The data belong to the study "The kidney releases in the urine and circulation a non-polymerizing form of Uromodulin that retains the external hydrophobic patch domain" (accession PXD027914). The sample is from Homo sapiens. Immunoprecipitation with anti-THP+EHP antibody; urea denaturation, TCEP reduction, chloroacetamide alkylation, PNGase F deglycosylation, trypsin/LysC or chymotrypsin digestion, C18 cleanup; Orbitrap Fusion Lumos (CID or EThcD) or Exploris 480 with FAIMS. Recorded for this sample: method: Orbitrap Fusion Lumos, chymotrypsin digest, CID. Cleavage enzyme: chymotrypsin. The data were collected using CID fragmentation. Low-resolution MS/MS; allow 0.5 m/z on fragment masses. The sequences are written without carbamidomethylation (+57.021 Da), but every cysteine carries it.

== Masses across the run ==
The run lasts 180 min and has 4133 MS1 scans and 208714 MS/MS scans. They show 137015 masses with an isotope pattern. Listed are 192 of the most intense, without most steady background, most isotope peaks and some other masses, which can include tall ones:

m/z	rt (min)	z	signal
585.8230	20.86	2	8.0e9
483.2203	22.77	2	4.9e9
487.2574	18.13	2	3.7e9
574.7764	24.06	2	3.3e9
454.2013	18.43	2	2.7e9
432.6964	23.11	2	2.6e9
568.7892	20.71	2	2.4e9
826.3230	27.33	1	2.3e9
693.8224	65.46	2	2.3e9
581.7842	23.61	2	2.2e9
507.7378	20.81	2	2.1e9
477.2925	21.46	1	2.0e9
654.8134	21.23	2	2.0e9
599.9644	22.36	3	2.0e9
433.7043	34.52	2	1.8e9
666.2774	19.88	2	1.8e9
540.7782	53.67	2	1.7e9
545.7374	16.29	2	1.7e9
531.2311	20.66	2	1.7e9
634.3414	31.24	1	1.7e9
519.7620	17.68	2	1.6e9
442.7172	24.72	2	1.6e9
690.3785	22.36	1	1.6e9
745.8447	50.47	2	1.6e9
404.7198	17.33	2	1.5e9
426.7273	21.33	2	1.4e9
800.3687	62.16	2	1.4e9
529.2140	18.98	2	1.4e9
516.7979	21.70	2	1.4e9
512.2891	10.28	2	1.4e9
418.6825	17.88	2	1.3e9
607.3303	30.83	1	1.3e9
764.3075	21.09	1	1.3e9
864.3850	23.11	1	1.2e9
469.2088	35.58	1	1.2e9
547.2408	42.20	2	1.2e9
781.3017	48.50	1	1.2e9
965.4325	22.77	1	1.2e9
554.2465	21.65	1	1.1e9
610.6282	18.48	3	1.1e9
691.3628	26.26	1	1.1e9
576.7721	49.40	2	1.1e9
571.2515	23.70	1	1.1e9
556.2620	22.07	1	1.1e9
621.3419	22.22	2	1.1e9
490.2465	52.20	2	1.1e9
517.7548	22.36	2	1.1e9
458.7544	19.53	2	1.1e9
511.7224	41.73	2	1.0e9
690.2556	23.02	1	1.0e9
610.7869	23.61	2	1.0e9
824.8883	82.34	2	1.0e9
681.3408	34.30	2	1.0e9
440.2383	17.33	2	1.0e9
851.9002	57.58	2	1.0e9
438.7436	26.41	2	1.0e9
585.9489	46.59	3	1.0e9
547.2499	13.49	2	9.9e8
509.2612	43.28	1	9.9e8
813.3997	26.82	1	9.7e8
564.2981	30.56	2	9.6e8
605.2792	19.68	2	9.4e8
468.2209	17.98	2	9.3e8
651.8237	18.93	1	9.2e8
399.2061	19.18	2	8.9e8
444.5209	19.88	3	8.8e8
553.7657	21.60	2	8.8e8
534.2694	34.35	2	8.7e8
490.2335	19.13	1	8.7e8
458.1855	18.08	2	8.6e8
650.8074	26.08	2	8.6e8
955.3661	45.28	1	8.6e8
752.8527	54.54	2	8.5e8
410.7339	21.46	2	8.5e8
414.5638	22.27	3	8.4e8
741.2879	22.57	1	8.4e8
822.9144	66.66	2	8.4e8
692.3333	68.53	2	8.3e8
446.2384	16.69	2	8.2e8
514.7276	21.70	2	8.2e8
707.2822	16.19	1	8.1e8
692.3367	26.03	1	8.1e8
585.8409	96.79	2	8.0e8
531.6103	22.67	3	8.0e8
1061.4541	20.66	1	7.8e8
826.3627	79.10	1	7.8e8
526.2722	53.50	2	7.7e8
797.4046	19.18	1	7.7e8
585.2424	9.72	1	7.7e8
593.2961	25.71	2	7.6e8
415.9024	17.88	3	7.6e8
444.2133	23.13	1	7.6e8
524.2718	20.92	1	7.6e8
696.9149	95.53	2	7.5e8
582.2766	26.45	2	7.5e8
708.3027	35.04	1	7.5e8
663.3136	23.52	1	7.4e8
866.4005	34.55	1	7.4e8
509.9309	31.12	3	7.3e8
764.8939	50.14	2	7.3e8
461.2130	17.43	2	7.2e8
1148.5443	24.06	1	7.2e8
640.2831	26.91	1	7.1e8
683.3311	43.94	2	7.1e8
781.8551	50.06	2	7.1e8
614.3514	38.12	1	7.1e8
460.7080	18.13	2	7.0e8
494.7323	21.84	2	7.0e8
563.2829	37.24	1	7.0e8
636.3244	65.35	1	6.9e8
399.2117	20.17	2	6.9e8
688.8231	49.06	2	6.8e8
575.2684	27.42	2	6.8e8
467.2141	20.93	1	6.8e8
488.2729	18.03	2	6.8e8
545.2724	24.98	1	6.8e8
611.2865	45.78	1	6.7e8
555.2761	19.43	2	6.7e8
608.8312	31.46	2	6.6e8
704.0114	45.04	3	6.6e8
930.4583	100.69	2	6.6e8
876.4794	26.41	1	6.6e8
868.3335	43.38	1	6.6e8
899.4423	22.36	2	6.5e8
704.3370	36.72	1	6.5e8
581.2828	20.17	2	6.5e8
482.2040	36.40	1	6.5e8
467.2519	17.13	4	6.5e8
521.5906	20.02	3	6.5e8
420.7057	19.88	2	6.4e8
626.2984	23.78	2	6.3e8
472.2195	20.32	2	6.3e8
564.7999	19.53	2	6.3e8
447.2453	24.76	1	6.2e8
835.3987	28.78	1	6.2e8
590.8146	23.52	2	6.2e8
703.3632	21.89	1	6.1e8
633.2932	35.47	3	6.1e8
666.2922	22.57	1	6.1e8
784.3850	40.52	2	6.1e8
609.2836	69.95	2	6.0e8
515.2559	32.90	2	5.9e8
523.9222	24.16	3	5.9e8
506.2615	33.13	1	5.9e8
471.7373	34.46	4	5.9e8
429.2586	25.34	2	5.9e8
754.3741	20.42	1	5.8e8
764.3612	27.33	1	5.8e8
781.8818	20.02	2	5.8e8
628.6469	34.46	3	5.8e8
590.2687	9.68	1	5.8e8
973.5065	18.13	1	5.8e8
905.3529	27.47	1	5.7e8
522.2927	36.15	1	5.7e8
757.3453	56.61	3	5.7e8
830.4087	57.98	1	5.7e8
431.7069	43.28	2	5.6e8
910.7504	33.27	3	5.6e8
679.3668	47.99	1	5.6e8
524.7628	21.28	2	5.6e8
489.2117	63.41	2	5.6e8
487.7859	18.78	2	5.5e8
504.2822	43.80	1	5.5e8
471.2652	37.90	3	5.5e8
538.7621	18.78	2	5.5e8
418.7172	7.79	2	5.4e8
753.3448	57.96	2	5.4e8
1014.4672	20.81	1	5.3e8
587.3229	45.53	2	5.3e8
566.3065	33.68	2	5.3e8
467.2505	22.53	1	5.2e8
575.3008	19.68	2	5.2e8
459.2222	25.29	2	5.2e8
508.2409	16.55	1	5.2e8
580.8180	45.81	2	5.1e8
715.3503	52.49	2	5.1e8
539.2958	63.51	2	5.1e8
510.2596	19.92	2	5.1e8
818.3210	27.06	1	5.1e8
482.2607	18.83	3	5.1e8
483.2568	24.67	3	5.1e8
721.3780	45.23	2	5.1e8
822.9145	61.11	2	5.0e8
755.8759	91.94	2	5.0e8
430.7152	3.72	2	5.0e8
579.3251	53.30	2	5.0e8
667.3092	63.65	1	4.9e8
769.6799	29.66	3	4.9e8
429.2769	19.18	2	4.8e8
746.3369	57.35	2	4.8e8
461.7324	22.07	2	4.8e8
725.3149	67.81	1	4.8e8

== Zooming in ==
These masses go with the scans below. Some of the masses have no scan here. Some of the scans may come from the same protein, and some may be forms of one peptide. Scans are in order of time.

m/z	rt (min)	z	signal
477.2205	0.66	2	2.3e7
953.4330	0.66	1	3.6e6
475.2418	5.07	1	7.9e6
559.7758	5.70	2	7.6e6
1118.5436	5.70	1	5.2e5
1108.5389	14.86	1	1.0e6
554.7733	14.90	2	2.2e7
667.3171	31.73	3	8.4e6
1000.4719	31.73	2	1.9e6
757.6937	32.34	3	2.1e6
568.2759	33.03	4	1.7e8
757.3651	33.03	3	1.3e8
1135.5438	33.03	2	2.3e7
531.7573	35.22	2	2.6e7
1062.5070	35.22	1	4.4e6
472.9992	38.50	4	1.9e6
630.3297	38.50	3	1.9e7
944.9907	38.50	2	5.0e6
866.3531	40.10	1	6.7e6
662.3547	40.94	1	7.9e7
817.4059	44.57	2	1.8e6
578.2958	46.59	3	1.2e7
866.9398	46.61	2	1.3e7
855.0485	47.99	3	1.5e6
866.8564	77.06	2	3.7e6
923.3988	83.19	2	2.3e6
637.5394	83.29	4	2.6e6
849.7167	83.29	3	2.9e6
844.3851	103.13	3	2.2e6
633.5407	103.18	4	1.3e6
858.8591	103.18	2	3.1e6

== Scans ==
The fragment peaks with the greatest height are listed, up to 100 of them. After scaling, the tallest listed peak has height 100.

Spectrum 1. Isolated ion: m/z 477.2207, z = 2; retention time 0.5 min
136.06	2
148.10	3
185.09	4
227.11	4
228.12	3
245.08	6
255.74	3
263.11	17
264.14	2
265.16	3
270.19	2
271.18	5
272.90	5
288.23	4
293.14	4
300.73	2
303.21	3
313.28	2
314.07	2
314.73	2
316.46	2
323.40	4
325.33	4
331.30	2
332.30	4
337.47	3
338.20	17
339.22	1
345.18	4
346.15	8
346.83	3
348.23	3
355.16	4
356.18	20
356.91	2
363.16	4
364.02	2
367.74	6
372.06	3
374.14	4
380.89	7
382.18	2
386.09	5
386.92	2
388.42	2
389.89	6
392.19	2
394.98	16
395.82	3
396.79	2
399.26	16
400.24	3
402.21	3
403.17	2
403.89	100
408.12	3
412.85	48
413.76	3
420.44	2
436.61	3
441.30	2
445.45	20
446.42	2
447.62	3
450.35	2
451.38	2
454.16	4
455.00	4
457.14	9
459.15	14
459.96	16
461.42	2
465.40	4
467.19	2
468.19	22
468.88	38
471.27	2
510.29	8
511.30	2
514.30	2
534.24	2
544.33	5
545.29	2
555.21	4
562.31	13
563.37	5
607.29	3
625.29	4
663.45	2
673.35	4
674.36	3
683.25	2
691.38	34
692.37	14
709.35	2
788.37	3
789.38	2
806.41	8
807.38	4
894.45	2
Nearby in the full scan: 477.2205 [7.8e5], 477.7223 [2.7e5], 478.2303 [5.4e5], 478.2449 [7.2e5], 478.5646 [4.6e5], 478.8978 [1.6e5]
Ions assigned:
m/z 403.89: b6++
m/z 691.38: b5+
m/z 468.19: parent-H2O++
m/z 263.11: y2+
m/z 399.26: b3+
m/z 692.37: b5+ isotope
m/z 562.31: b4+
m/z 346.15: b5++
m/z 806.41: b6+
m/z 245.08: y2-H2O+
m/z 544.33: b4-H2O+
m/z 271.18: b2+
m/z 563.37: b4+ isotope
m/z 555.21: y4+
m/z 673.35: b5-H2O+
m/z 374.14: y3-H2O+
m/z 807.38: b6+ isotope
m/z 400.24: b3+ isotope
m/z 148.10: y1+
m/z 788.37: b6-H2O+
m/z 683.25: y5+
m/z 136.06: imm. Y
m/z 392.19: y3+
Potential peptides: {"RNKYEDE": "high, 99%"}

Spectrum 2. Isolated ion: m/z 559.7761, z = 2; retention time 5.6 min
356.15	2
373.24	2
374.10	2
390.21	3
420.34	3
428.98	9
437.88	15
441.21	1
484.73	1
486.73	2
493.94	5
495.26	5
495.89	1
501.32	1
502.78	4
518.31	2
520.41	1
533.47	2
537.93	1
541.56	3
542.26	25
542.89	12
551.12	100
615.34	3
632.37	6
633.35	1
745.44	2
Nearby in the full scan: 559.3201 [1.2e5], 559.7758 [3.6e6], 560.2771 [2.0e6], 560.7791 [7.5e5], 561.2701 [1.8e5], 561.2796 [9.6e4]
Ions assigned:
m/z 551.12: parent-H2O++
m/z 437.88: y7++
m/z 428.98: y7-H2O++
m/z 632.37: y5+
m/z 495.26: y8++
m/z 390.21: y3+
m/z 615.34: y5-NH3+
m/z 518.31: y4+
m/z 745.44: y6+
m/z 356.15: b3-H2O+
m/z 374.10: b3+
m/z 633.35: y5+ isotope
Potential peptides: {"EDEINKRTN": "high, 99%"}

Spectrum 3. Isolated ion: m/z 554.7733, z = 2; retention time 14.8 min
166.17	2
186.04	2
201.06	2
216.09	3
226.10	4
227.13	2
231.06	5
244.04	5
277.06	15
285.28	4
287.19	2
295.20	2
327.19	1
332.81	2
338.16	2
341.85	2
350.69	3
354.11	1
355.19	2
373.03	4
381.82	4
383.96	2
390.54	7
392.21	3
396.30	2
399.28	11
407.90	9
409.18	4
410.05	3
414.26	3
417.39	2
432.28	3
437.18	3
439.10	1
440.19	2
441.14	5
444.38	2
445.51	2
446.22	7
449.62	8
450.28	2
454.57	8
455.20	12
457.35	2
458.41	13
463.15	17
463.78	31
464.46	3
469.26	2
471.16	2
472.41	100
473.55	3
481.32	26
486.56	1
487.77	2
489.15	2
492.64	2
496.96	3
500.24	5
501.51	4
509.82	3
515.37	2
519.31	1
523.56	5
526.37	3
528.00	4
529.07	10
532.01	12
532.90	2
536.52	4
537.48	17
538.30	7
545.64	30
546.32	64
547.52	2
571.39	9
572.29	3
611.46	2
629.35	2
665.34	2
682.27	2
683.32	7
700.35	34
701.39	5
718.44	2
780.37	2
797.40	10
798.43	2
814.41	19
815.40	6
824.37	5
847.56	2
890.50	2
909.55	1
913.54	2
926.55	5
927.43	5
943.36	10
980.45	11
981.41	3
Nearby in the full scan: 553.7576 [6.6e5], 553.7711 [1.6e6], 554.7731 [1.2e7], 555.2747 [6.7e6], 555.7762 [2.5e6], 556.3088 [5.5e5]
Ions assigned:
m/z 472.41: b8++
m/z 700.35: b6+
m/z 545.64: parent-H2O++
m/z 814.41: b7+
m/z 980.45: y8+
m/z 797.40: b7-NH3+
m/z 943.36: b8+
m/z 571.39: b5+
m/z 407.90: b7++
m/z 683.32: b6-NH3+
m/z 815.40: b7+ isotope
m/z 500.24: b4+
m/z 824.37: y7+
m/z 701.39: b6+ isotope
m/z 285.28: b2+
m/z 409.18: y3+
m/z 572.29: b5+ isotope
m/z 392.21: y3-NH3+
m/z 981.41: y8+ isotope
m/z 682.27: b6-H2O+
m/z 798.43: b7-NH3+ isotope
Potential peptides: {"KRTNAENEF": "high, 99%"}

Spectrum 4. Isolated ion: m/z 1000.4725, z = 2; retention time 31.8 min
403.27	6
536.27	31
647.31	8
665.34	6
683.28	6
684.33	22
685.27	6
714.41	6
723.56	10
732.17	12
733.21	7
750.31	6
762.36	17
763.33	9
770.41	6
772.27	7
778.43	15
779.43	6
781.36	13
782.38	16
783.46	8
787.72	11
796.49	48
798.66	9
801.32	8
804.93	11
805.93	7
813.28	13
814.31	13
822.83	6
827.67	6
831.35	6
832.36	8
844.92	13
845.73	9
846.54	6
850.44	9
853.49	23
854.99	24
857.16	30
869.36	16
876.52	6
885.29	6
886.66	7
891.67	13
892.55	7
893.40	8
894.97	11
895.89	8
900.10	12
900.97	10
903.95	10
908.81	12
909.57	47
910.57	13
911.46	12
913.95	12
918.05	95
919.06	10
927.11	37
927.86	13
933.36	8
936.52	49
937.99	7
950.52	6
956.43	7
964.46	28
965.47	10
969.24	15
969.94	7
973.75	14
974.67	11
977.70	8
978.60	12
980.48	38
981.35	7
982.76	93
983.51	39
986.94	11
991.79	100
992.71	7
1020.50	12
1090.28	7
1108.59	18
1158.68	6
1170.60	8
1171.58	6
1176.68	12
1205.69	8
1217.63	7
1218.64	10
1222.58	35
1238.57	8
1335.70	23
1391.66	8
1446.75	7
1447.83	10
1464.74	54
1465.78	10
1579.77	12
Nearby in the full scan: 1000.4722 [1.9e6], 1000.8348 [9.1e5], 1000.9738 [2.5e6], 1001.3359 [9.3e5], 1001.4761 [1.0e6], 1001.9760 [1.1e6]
Relative to scan 3, the neutral mass is about 891.40 Da heavier. Recurring here: that scan's y8+. Moved by the same mass, divided by the ion's charge: scan 3's b2+ to 1176.68 (b9+ here), b4+ to 1391.66 (b11+ here), b7++ to 853.49 (b14++ here), b8++ to 918.05 (b15++ here).
Ions assigned:
m/z 991.79: parent-H2O++
m/z 918.05: b15++
m/z 1464.74: y12+
m/z 936.52: y15++
m/z 796.49: b13++
m/z 980.48: y8+
m/z 1222.58: y10+
m/z 536.27: b4+
m/z 854.99: y14++
m/z 853.49: b14++
m/z 1335.70: y11+
m/z 1108.59: y9+
m/z 778.43: b6+
m/z 1579.77: y13+
m/z 1176.68: b9+
m/z 1020.50: b8+
m/z 1465.78: y12+ isotope
m/z 1391.66: b11+
m/z 647.31: b5-H2O+
m/z 1446.75: y12-H2O+
m/z 981.35: y8+ isotope
m/z 1158.68: b9-H2O+
m/z 403.27: b3-H2O+
m/z 779.43: b6+ isotope
m/z 750.31: a6+
m/z 665.34: b5+
Potential peptides: {"KYEDEINKRTNAENEF": "high, 99%"}

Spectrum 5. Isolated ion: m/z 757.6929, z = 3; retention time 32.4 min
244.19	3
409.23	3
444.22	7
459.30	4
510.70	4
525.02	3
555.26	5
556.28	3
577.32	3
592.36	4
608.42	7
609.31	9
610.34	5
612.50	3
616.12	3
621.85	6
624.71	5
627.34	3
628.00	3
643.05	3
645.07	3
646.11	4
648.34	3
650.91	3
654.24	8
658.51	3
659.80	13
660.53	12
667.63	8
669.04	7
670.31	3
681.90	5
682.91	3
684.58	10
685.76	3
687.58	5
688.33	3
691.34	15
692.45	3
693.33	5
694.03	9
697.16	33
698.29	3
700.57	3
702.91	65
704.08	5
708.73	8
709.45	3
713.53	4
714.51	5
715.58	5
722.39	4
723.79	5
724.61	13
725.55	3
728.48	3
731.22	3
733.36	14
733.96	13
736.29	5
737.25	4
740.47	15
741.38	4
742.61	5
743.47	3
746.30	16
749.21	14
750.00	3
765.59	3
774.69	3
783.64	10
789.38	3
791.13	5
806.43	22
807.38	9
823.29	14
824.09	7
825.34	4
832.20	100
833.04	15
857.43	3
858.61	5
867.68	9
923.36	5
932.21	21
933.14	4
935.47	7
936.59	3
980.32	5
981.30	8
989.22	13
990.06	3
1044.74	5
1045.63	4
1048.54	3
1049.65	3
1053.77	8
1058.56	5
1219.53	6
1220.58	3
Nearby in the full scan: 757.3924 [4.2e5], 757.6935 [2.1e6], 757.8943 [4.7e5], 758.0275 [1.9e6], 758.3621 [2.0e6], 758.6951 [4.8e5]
Relative to scan 4, the neutral mass is about 271.13 Da heavier. Shifted by that mass, divided by the ion's charge: that scan's b13++ to 932.21 (b15++ here), b14++ to 989.22 (b16++ here), b15++ to 1053.77 (b17++ here).
Ions assigned:
m/z 832.20: b13++
m/z 702.91: b17+++
m/z 806.43: b6+
m/z 932.21: b15++
m/z 691.34: b5+
m/z 733.36: y12++
m/z 823.29: b13-H2O++ or b13-NH3++
m/z 989.22: b16++
m/z 659.80: b16+++ or y11-H2O++
m/z 867.68: b14++
m/z 609.31: y5+
m/z 807.38: b6+ isotope
m/z 1053.77: b17++
m/z 935.47: b7+
m/z 610.34: y5+ isotope
m/z 825.34: y7+
m/z 936.59: b7+ isotope
m/z 409.23: y3+
m/z 692.45: b5+ isotope
m/z 1048.54: b8+
Potential peptides: {"RNKYEDEINKRTN(deam)AENEF": "fairly high, 90%"}

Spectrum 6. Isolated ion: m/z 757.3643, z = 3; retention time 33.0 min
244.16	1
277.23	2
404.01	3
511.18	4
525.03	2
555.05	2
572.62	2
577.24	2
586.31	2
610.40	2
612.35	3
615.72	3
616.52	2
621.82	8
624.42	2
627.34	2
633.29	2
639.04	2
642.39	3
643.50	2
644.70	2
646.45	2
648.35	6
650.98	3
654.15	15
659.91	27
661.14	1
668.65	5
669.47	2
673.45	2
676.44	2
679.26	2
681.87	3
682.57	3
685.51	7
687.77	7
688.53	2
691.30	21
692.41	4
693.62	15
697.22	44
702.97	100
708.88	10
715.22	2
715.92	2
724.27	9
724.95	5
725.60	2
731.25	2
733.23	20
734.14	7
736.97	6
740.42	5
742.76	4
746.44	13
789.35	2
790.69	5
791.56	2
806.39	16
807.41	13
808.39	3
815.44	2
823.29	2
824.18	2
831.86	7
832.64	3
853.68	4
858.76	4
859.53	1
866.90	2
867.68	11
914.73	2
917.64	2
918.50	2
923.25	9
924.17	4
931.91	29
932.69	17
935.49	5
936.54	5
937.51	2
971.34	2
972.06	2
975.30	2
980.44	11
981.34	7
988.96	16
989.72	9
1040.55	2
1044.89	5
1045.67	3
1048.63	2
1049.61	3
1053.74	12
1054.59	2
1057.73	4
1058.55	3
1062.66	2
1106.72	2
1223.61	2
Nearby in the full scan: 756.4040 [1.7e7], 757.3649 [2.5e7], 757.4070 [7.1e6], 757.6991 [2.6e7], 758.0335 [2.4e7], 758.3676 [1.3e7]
Relative to scan 5, this peptide measures about 0.99 Da lighter. The peaks in common include scan 5's b5+, b6+, b7+, b15++, b16++ and y12++.
Ions assigned:
m/z 931.91: b15++
m/z 691.30: b5+
m/z 733.23: y12++
m/z 806.39: b6+
m/z 988.96: b16++
m/z 980.44: y8+
m/z 981.34: y8+ isotope
m/z 936.54: y15++
m/z 935.49: b7+
m/z 1057.73: y17++
m/z 692.41: b5+ isotope
m/z 866.90: b14++
m/z 789.35: b6-NH3+
Potential peptides: {"RNKYEDEINKRTNAENEF": "high, 99%"}

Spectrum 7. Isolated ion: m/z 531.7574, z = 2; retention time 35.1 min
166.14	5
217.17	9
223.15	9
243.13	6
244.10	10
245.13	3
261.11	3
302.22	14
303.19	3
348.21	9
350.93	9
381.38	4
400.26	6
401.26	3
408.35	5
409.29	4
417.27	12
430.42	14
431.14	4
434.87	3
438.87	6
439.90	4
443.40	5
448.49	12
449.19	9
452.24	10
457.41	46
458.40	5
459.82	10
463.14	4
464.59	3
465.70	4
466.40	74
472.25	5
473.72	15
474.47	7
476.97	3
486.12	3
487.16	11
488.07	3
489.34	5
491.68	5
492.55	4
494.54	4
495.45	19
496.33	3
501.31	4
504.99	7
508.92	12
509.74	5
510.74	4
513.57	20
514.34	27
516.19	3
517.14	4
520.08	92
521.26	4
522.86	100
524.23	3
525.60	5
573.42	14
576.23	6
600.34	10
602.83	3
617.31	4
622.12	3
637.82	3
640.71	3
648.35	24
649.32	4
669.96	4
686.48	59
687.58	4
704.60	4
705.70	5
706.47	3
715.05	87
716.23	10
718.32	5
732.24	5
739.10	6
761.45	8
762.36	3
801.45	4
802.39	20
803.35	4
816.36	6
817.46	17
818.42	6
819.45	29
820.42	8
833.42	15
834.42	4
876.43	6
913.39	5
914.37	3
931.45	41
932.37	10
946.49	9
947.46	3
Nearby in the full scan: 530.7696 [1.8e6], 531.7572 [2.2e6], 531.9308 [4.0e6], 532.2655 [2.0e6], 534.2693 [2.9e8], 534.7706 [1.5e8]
Ions assigned:
m/z 522.86: parent-H2O++
m/z 466.40: b8++
m/z 931.45: b8+
m/z 819.45: y7+
m/z 802.39: b7+
m/z 487.16: b4+
m/z 600.34: b5+
m/z 244.10: b2+
m/z 932.37: b8+ isotope
m/z 348.21: y3+
m/z 820.42: y7+ isotope
m/z 576.23: y5+
m/z 243.13: y2-H2O+
m/z 913.39: b8-H2O+
m/z 463.14: y4+
m/z 803.35: b7+ isotope
m/z 801.45: y7-H2O+
m/z 488.07: b4+ isotope
m/z 261.11: y2+
Potential peptides: {"DQSRLDSEL": "high, 99%"}

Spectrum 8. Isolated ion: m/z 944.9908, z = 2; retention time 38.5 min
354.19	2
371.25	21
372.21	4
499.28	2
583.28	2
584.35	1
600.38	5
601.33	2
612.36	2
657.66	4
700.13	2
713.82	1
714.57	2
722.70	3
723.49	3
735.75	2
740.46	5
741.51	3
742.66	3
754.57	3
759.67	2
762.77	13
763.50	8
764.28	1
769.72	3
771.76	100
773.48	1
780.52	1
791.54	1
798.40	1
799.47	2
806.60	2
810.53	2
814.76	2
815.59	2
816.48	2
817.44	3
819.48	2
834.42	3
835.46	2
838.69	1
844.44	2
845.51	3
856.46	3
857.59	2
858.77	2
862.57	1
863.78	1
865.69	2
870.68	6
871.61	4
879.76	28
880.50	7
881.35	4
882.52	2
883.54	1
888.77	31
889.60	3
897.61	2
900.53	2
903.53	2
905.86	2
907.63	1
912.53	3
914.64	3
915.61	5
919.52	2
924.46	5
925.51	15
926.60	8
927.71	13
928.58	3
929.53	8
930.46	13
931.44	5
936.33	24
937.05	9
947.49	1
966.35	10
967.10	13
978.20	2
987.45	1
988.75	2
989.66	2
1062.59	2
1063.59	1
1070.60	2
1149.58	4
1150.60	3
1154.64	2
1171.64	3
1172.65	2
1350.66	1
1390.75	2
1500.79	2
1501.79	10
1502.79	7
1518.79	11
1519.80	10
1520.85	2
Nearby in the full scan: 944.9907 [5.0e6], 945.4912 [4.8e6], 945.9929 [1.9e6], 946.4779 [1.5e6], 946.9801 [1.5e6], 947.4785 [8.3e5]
Ions assigned:
m/z 771.76: b13++
m/z 879.76: b15++
m/z 936.33: parent-H2O++
m/z 371.25: b3+
m/z 925.51: b8-NH3+
m/z 930.46: y8-NH3+
m/z 1518.79: y13+
m/z 1501.79: y13-NH3+
m/z 1519.80: y13+ isotope
m/z 926.60: b8-NH3+ isotope
m/z 929.53: y8-H2O+
m/z 1502.79: y13-NH3+ isotope
m/z 740.46: b6+
m/z 924.46: b8-H2O+
m/z 931.44: y8-NH3+ isotope
m/z 372.21: b3+ isotope
m/z 1149.58: y10+
m/z 741.51: b6+ isotope
m/z 1150.60: y10+ isotope
m/z 817.44: y14++
m/z 612.36: b5+
m/z 354.19: b3-NH3+
m/z 1500.79: y13-H2O+
m/z 1062.59: y9+
m/z 499.28: b4+
m/z 1063.59: y9+ isotope
Potential peptides: {"RVDQLKSDQSRLDSEL": "high, 99%"}

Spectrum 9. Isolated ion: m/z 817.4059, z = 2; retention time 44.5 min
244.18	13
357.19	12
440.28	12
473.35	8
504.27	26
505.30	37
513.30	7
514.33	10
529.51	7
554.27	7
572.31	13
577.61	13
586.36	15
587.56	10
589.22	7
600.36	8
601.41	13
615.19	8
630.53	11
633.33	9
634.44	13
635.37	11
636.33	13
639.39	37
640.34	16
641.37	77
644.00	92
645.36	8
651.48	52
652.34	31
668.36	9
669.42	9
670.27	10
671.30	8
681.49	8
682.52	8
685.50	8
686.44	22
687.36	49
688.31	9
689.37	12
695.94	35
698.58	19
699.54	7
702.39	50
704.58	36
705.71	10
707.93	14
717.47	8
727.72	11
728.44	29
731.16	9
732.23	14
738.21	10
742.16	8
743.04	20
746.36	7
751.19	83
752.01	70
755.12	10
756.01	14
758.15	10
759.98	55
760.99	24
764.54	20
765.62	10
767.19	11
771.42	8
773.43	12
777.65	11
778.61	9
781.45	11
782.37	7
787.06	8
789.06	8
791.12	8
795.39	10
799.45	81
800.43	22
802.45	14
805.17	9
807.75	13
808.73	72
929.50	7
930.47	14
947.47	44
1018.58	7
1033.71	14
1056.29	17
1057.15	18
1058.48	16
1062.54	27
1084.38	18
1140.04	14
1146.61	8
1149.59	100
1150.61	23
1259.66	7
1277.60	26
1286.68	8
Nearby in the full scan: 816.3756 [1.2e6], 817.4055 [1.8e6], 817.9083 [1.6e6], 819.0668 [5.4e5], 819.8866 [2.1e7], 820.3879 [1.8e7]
Against scan 8, the neutral mass is about 255.17 Da lighter. Shared peaks include that scan's y9+ and y10+. Shifted by that mass, divided by the ion's charge: that scan's b4+ to 244.18 (b2+ here), b5+ to 357.19 (b3+ here), b13++ to 644.00 (b11++ here).
Ions assigned:
m/z 1149.59: y10+
m/z 644.00: b11++
m/z 808.73: parent-H2O++
m/z 759.98: y13++
m/z 687.36: b6+
m/z 947.47: y8+
m/z 639.39: y11++
m/z 695.94: y12++
m/z 1062.54: y9+
m/z 1277.60: y11+
m/z 1150.61: y10+ isotope
m/z 1058.48: b9+
m/z 802.45: y7-NH3+
m/z 930.47: y8-NH3+
m/z 244.18: b2+
m/z 572.31: b5+
m/z 357.19: b3+
m/z 670.27: b6-NH3+
m/z 688.31: b6+ isotope
m/z 1286.68: b11+
m/z 554.27: b5-H2O+
m/z 1259.66: y11-H2O+
m/z 929.50: y8-H2O+
Potential peptides: {"DQLKSDQSRLDSEL": "high, 99%"}

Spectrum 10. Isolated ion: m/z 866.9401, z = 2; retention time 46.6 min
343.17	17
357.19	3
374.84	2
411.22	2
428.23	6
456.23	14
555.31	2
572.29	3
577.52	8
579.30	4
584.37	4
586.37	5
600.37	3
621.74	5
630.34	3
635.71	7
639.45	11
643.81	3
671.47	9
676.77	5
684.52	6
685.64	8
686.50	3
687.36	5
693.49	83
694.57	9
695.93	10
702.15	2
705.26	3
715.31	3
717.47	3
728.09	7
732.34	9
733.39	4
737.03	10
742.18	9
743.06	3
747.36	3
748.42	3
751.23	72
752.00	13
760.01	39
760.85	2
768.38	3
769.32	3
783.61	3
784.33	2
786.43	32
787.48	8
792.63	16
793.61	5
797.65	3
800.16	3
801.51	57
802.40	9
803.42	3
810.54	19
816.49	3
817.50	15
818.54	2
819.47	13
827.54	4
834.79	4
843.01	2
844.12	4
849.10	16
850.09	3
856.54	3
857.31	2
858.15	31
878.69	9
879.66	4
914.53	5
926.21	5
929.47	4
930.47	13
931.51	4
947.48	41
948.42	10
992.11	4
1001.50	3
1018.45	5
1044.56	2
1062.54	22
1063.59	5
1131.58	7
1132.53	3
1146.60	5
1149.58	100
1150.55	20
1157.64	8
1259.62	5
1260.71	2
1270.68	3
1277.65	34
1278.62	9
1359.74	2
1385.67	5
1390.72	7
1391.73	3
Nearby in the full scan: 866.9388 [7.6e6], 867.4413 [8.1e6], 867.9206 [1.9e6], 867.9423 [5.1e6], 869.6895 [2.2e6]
Relative to scan 9, the neutral mass is about 99.07 Da heavier. Recurring here: that scan's y8+, y9+, y10+, y11+, y11++, y12++ and y13++. Shifted by that mass: scan 9's b2+ to 343.17 (b3+ here), b3+ to 456.23 (b4+ here), b5+ to 671.47 (b6+ here), b6+ to 786.43 (b7+ here), b9+ to 1157.64 (b10+ here).
Ions assigned:
m/z 1149.58: y10+
m/z 693.49: b12++
m/z 801.51: b14++
m/z 947.48: y8+
m/z 760.01: y13++
m/z 1277.65: y11+
m/z 786.43: b7+
m/z 858.15: parent-H2O++
m/z 1062.54: y9+
m/z 1150.55: y10+ isotope
m/z 343.17: b3+
m/z 817.50: y14++
m/z 456.23: b4+
m/z 819.47: y7+
m/z 930.47: y8-NH3+
m/z 639.45: y11++
m/z 737.03: b13++
m/z 695.93: y12++
m/z 948.42: y8+ isotope
m/z 671.47: b6+
m/z 732.34: y6+
m/z 1278.62: y11+ isotope
m/z 787.48: b7+ isotope
m/z 1157.64: b10+
m/z 1131.58: y10-H2O+
m/z 1390.72: y12+
m/z 428.23: a4+
m/z 1385.67: b12+
m/z 914.53: b8+
m/z 1259.62: y11-H2O+
m/z 1063.59: y9+ isotope
m/z 931.51: y8-NH3+ isotope
m/z 733.39: y6+ isotope
m/z 929.47: y8-H2O+
m/z 584.37: b5+
m/z 1001.50: b9+
m/z 768.38: b7-H2O+
m/z 1270.68: b11+
m/z 1391.73: y12+ isotope
m/z 1044.56: y9-H2O+
Potential peptides: {"VDQLKSDQSRLDSEL": "high, 99%"}

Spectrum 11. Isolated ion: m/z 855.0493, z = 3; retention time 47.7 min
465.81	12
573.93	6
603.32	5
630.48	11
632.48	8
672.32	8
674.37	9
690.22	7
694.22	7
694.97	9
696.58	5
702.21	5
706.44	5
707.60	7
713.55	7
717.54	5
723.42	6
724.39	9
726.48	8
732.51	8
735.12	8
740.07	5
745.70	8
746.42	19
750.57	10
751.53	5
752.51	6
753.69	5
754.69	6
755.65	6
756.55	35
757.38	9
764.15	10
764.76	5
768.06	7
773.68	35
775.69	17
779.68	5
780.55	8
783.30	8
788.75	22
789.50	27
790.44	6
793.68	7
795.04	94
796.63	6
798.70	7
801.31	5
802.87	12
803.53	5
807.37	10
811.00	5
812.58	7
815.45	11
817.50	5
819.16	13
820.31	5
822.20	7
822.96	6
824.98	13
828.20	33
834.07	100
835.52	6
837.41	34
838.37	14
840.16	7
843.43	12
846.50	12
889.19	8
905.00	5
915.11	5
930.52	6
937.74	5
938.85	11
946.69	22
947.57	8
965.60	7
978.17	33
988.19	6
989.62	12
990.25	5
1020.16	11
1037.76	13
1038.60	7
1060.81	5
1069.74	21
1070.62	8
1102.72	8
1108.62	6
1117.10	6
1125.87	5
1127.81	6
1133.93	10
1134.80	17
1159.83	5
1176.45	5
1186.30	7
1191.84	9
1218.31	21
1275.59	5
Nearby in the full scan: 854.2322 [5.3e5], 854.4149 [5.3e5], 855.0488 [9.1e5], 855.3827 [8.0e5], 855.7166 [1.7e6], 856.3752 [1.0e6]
Ions assigned:
m/z 795.04: b20+++
m/z 773.68: y12++
m/z 756.55: b19+++
m/z 946.69: b16++
m/z 1069.74: b18++
m/z 1218.31: y20++
m/z 824.98: b14++
m/z 465.81: b8++
m/z 815.45: b7+
m/z 630.48: b11++
m/z 1020.16: b17++
m/z 1133.93: b19++
m/z 674.37: a6+ or b17-H2O+++
m/z 1191.84: b20++
m/z 672.32: y5+
m/z 1117.10: y18++
m/z 930.52: b8+
m/z 1176.45: y9+
m/z 817.50: y13++
Potential peptides: {"KSDQSRLDSELKNM(ox)QDM(ox)VEDY": "high, 99%"}

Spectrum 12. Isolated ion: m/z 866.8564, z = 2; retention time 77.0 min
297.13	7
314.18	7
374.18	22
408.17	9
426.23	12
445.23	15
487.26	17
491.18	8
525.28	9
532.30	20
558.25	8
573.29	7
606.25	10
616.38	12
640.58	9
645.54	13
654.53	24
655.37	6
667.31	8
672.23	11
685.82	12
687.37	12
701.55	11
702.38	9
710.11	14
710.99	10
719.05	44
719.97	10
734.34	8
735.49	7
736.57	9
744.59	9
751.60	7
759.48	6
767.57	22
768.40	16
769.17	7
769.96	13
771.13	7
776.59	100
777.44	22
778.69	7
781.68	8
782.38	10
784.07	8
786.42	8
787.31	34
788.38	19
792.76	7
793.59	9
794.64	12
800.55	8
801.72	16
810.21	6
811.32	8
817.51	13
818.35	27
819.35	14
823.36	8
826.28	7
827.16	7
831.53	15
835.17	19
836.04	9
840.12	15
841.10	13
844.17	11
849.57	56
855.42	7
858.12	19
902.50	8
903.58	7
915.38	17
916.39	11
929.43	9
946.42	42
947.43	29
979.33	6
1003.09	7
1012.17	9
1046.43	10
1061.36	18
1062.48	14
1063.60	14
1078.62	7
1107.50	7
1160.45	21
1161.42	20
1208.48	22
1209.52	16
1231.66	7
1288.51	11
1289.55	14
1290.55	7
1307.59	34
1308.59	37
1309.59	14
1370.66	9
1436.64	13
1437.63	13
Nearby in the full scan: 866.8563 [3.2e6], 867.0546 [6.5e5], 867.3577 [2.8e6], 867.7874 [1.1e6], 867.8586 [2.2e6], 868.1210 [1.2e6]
Relative to scan 11, the neutral mass is about 830.43 Da lighter. Recurring here: scan 11's y5+. Shifted by that mass, divided by the ion's charge: that scan's b19++ to 719.05 (b12++ here), b20++ to 776.59 (b13++ here), y18++ to 701.55 (y11++ here).
Ions assigned:
m/z 776.59: b13++
m/z 719.05: b12++
m/z 946.42: b8+
m/z 1307.59: b11+
m/z 787.31: y6+
m/z 947.43: b8+ isotope
m/z 818.35: b7+
m/z 1208.48: b10+
m/z 1160.45: y9+
m/z 788.38: y6+ isotope
m/z 858.12: parent-H2O++
m/z 915.38: y7+
m/z 1209.52: b10+ isotope
m/z 445.23: b4+
m/z 819.35: b7+ isotope
m/z 1289.55: b11-H2O+
m/z 1436.64: b12+
m/z 1437.63: b12+ isotope
m/z 426.23: y3+
m/z 687.37: b6+
m/z 916.39: y7+ isotope
m/z 672.23: y5+
m/z 1288.51: y10+
m/z 701.55: y11++
m/z 1046.43: y8+
m/z 929.43: b8-NH3+
m/z 525.28: y4+
m/z 408.17: y3-H2O+
m/z 297.13: y2+
m/z 573.29: b5+
m/z 314.18: b3-H2O+
Potential peptides: {"DSELKNMQDM(ox)VEDY": "high, 99%"}

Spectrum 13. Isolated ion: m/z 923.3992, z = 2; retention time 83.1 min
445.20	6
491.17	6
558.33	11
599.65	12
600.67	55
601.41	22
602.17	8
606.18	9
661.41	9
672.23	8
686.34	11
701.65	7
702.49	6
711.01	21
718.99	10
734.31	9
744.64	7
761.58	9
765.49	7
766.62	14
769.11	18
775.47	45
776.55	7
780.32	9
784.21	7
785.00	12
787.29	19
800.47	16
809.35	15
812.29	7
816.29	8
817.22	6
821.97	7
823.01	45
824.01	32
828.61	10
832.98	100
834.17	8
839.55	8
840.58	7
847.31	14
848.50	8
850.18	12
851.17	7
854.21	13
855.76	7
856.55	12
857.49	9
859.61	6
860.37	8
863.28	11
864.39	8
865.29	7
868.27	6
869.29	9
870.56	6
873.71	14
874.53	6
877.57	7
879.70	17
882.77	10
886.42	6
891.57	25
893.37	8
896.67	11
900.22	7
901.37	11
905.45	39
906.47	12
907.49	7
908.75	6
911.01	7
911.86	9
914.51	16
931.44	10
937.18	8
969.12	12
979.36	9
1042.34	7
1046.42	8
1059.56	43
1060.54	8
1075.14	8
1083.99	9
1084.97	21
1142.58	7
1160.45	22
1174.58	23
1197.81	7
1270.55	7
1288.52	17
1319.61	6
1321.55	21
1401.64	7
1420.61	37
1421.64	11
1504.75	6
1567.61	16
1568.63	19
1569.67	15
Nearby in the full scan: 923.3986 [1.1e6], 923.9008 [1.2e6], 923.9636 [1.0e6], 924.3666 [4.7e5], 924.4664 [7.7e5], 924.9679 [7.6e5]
Against scan 12, this peptide measures about 113.09 Da heavier. Shared peaks include scan 12's y5+, y6+, y8+, y9+ and y10+. Shifted by that mass: that scan's b4+ to 558.33 (b5+ here), b5+ to 686.34 (b6+ here), b6+ to 800.47 (b7+ here), b7+ to 931.44 (b8+ here), b8+ to 1059.56 (b9+ here).
Ions assigned:
m/z 832.98: b14++
m/z 775.47: b13++
m/z 1059.56: b9+
m/z 1420.61: b12+
m/z 1174.58: b10+
m/z 1160.45: y9+
m/z 1321.55: b11+
m/z 711.01: b12++
m/z 787.29: y6+
m/z 1288.52: y10+
m/z 800.47: b7+
m/z 809.35: y13++
m/z 686.34: b6+
m/z 558.33: b5+
m/z 1421.64: b12+ isotope
m/z 931.44: b8+
m/z 1060.54: b9+ isotope
m/z 672.23: y5+
m/z 1046.42: y8+
m/z 1401.64: y11+
m/z 1270.55: y10-H2O+
m/z 1142.58: y9-H2O+
m/z 445.20: b4+
Potential peptides: {"LDSELKNMQDM(ox)VEDY": "high, 99%"}

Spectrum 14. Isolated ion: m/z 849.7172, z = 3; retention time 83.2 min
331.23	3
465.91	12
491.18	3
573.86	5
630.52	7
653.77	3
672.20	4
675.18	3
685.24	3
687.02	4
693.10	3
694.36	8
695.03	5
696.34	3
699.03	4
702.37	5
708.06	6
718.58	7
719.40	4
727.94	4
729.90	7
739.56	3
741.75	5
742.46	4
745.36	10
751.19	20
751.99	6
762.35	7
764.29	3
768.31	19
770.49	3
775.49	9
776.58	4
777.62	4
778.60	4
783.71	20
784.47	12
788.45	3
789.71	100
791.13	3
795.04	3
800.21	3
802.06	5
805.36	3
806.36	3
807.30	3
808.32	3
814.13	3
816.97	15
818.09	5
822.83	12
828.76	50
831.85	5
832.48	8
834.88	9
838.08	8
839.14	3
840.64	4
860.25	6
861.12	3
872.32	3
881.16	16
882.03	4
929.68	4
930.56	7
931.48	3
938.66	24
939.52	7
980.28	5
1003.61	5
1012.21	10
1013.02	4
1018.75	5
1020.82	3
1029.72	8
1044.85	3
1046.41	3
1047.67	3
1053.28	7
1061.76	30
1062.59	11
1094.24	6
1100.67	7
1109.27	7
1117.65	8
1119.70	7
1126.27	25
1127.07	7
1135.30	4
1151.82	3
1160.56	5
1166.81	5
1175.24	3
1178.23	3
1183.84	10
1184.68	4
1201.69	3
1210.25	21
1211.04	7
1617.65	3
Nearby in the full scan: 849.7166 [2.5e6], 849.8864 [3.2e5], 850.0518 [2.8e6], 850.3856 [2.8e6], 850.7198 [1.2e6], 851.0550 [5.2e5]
Against scan 11, this peptide measures about 16.00 Da lighter. The peaks in common include that scan's b8+, b8++ and y5+. Moved by the same mass, divided by the ion's charge: that scan's b14++ to 816.97, b16++ to 938.66, b17++ to 1012.21, b18++ to 1061.76, b19++ to 1126.27.
Ions assigned:
m/z 789.71: b20+++
m/z 1061.76: b18++
m/z 1126.27: b19++
m/z 938.66: b16++
m/z 1210.25: y20++
m/z 751.19: b19+++ or b13++
m/z 881.16: b15++
m/z 816.97: b14++
m/z 465.91: b8++
m/z 745.36: b19-H2O+++ or b19-NH3+++
m/z 1012.21: b17++
m/z 1183.84: b20++
m/z 694.36: b12++
m/z 930.56: b8+
m/z 1160.56: y9+
m/z 573.86: b10++
m/z 702.37: b6+
m/z 672.20: y5+
m/z 931.48: b8+ isotope
m/z 1617.65: y13+
m/z 331.23: b3+
m/z 1046.41: y8+
Potential peptides: {"KSDQSRLDSELKNMQDM(ox)VEDY": "high, 99%"}

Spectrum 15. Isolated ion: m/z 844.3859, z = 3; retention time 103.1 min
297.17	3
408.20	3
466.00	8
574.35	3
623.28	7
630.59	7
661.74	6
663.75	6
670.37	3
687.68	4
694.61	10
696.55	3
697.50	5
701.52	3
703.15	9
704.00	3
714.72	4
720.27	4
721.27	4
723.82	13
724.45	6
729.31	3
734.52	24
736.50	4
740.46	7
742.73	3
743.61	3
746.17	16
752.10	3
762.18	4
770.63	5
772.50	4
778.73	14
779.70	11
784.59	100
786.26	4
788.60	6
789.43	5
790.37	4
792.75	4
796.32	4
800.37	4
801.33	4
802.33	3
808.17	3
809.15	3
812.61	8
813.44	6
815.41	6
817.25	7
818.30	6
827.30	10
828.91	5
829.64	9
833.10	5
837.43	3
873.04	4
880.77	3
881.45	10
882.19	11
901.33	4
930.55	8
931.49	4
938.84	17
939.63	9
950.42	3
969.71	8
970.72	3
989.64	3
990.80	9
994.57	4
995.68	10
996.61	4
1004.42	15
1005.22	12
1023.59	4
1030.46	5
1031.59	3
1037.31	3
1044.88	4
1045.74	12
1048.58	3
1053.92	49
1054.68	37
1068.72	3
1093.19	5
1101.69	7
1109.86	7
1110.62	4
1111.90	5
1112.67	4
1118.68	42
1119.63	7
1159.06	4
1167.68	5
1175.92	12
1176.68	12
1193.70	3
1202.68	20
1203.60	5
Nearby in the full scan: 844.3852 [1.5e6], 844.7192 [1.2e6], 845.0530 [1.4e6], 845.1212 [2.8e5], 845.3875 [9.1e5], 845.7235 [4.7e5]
Compared with scan 14, the neutral mass is about 15.99 Da lighter. Shared peaks include that scan's b8+, b8++, b12++ and b16++. Shifted by that mass, divided by the ion's charge: scan 14's b17++ to 1004.42, b18++ to 1053.92, b20++ to 1175.92, y8+ to 1030.46.
Ions assigned:
m/z 1053.92: b18++
m/z 734.52: y18+++
m/z 938.84: b16++
m/z 1004.42: b17++
m/z 1175.92: b20++
m/z 882.19: y7-NH3+
m/z 694.61: b12++
m/z 466.00: b8++
m/z 930.55: b8+
m/z 815.41: b7+
m/z 1030.46: y8+
m/z 931.49: b8+ isotope
m/z 1031.59: y8+ isotope
m/z 297.17: y2+
Potential peptides: {"KSDQSRLDSELKNMQDMVEDY": "high, 99%"}

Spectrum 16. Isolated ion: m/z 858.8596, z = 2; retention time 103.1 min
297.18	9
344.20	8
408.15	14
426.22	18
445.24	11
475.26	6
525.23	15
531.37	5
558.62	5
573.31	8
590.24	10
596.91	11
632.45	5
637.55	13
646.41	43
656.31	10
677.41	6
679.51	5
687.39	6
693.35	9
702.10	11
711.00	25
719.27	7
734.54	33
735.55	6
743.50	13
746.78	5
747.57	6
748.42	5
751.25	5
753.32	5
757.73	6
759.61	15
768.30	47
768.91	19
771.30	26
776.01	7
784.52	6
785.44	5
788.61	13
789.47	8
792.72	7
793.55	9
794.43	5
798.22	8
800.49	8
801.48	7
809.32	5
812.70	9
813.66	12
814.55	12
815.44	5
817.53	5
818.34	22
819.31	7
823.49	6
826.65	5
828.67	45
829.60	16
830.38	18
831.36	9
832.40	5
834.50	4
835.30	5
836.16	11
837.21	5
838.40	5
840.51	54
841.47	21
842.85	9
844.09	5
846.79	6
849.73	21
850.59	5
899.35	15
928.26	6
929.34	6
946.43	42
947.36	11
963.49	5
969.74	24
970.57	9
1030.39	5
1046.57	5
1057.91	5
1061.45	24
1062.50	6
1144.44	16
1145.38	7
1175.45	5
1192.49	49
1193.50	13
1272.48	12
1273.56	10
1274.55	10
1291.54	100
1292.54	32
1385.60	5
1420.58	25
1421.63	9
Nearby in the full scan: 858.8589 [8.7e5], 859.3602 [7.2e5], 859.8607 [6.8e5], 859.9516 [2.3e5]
Against scan 12, the neutral mass is about 15.99 Da lighter. Recurring here: scan 12's b4+, b5+, b6+, b7+, b8+, y2+, y3+ and y4+. Shifted by that mass, divided by the ion's charge: that scan's b10+ to 1192.49, b11+ to 1291.54, b12+ to 1420.58, b12++ to 711.00, b13++ to 768.30.
Ions assigned:
m/z 1291.54: b11+
m/z 1192.49: b10+
m/z 768.30: b13++
m/z 646.41: b11++
m/z 946.43: b8+
m/z 1292.54: b11+ isotope
m/z 771.30: y6+
m/z 711.00: b12++
m/z 1420.58: b12+
m/z 1061.45: b9+
m/z 818.34: b7+
m/z 849.73: parent-H2O++
m/z 426.22: y3+
m/z 1144.44: y9+
m/z 899.35: y7+
m/z 525.23: y4+
m/z 408.15: y3-H2O+
m/z 1193.50: b10+ isotope
m/z 1272.48: y10+
m/z 947.36: b8+ isotope
m/z 596.91: b10++
m/z 445.24: b4+
m/z 656.31: y5+
m/z 1274.55: b11-NH3+
m/z 693.35: y11++
m/z 297.18: y2+
m/z 1421.63: b12+ isotope
m/z 573.31: b5+
m/z 819.31: b7+ isotope
m/z 1145.38: y9+ isotope
m/z 929.34: b8-NH3+
m/z 687.39: b6+
m/z 1062.50: b9+ isotope
m/z 1385.60: y11+
m/z 753.32: y6-H2O+
m/z 1030.39: y8+
m/z 1175.45: b10-NH3+
Potential peptides: {"DSELKNMQDMVEDY": "high, 99%"}

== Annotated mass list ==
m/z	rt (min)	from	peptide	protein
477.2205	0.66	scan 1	RNKYEDE	KRT1 (or a close relative), a contaminant
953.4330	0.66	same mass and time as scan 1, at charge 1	RNKYEDE	KRT1 (or a close relative), a contaminant
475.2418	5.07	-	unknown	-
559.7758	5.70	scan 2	EDEINKRTN	KRT1 (or a close relative), a contaminant
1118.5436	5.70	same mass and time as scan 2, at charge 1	EDEINKRTN	KRT1 (or a close relative), a contaminant
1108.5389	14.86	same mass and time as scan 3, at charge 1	KRTNAENEF	KRT1 (or a close relative), a contaminant
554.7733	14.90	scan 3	KRTNAENEF	KRT1 (or a close relative), a contaminant
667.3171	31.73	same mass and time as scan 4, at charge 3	KYEDEINKRTNAENEF	KRT1 (or a close relative), a contaminant
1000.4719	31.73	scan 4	KYEDEINKRTNAENEF	KRT1 (or a close relative), a contaminant
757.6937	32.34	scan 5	RNKYEDEINKRTN(deam)AENEF	KRT1 (or a close relative), a contaminant
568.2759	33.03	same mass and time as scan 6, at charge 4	RNKYEDEINKRTNAENEF	KRT1 (or a close relative), a contaminant
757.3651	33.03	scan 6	RNKYEDEINKRTNAENEF	KRT1 (or a close relative), a contaminant
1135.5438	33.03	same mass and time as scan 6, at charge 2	RNKYEDEINKRTNAENEF	KRT1 (or a close relative), a contaminant
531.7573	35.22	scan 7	DQSRLDSEL	KRT1 (or a close relative), a contaminant
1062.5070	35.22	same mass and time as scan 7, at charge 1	DQSRLDSEL	KRT1 (or a close relative), a contaminant
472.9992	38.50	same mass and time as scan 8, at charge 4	RVDQLKSDQSRLDSEL	KRT1 (or a close relative), a contaminant
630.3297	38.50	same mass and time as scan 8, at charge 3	RVDQLKSDQSRLDSEL	KRT1 (or a close relative), a contaminant
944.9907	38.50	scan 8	RVDQLKSDQSRLDSEL	KRT1 (or a close relative), a contaminant
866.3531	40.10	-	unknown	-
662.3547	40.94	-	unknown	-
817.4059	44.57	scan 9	DQLKSDQSRLDSEL	KRT1 (or a close relative), a contaminant
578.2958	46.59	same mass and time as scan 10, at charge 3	VDQLKSDQSRLDSEL	KRT1 (or a close relative), a contaminant
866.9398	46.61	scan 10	VDQLKSDQSRLDSEL	KRT1 (or a close relative), a contaminant
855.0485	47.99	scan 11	KSDQSRLDSELKNM(ox)QDM(ox)VEDY	KRT1 (or a close relative), a contaminant
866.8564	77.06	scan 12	DSELKNMQDM(ox)VEDY	KRT1 (or a close relative), a contaminant
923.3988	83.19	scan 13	LDSELKNMQDM(ox)VEDY	KRT1 (or a close relative), a contaminant
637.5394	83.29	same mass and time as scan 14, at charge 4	KSDQSRLDSELKNMQDM(ox)VEDY	KRT1 (or a close relative), a contaminant
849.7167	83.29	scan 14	KSDQSRLDSELKNMQDM(ox)VEDY	KRT1 (or a close relative), a contaminant
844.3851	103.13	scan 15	KSDQSRLDSELKNMQDMVEDY	KRT1 (or a close relative), a contaminant
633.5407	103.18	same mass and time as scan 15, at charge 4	KSDQSRLDSELKNMQDMVEDY	KRT1 (or a close relative), a contaminant
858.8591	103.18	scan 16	DSELKNMQDMVEDY	KRT1 (or a close relative), a contaminant

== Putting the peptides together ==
- Scans 1, 2, 3, 4, 5, 6, 7, 8, 9, 10, 11, 12, 13, 14, 15 and 16: 12 peptides of Keratin, type II cytoskeletal 1 (KRT1, P04264), a common contaminant. These scans cover residues 241-284 of its 644 residues.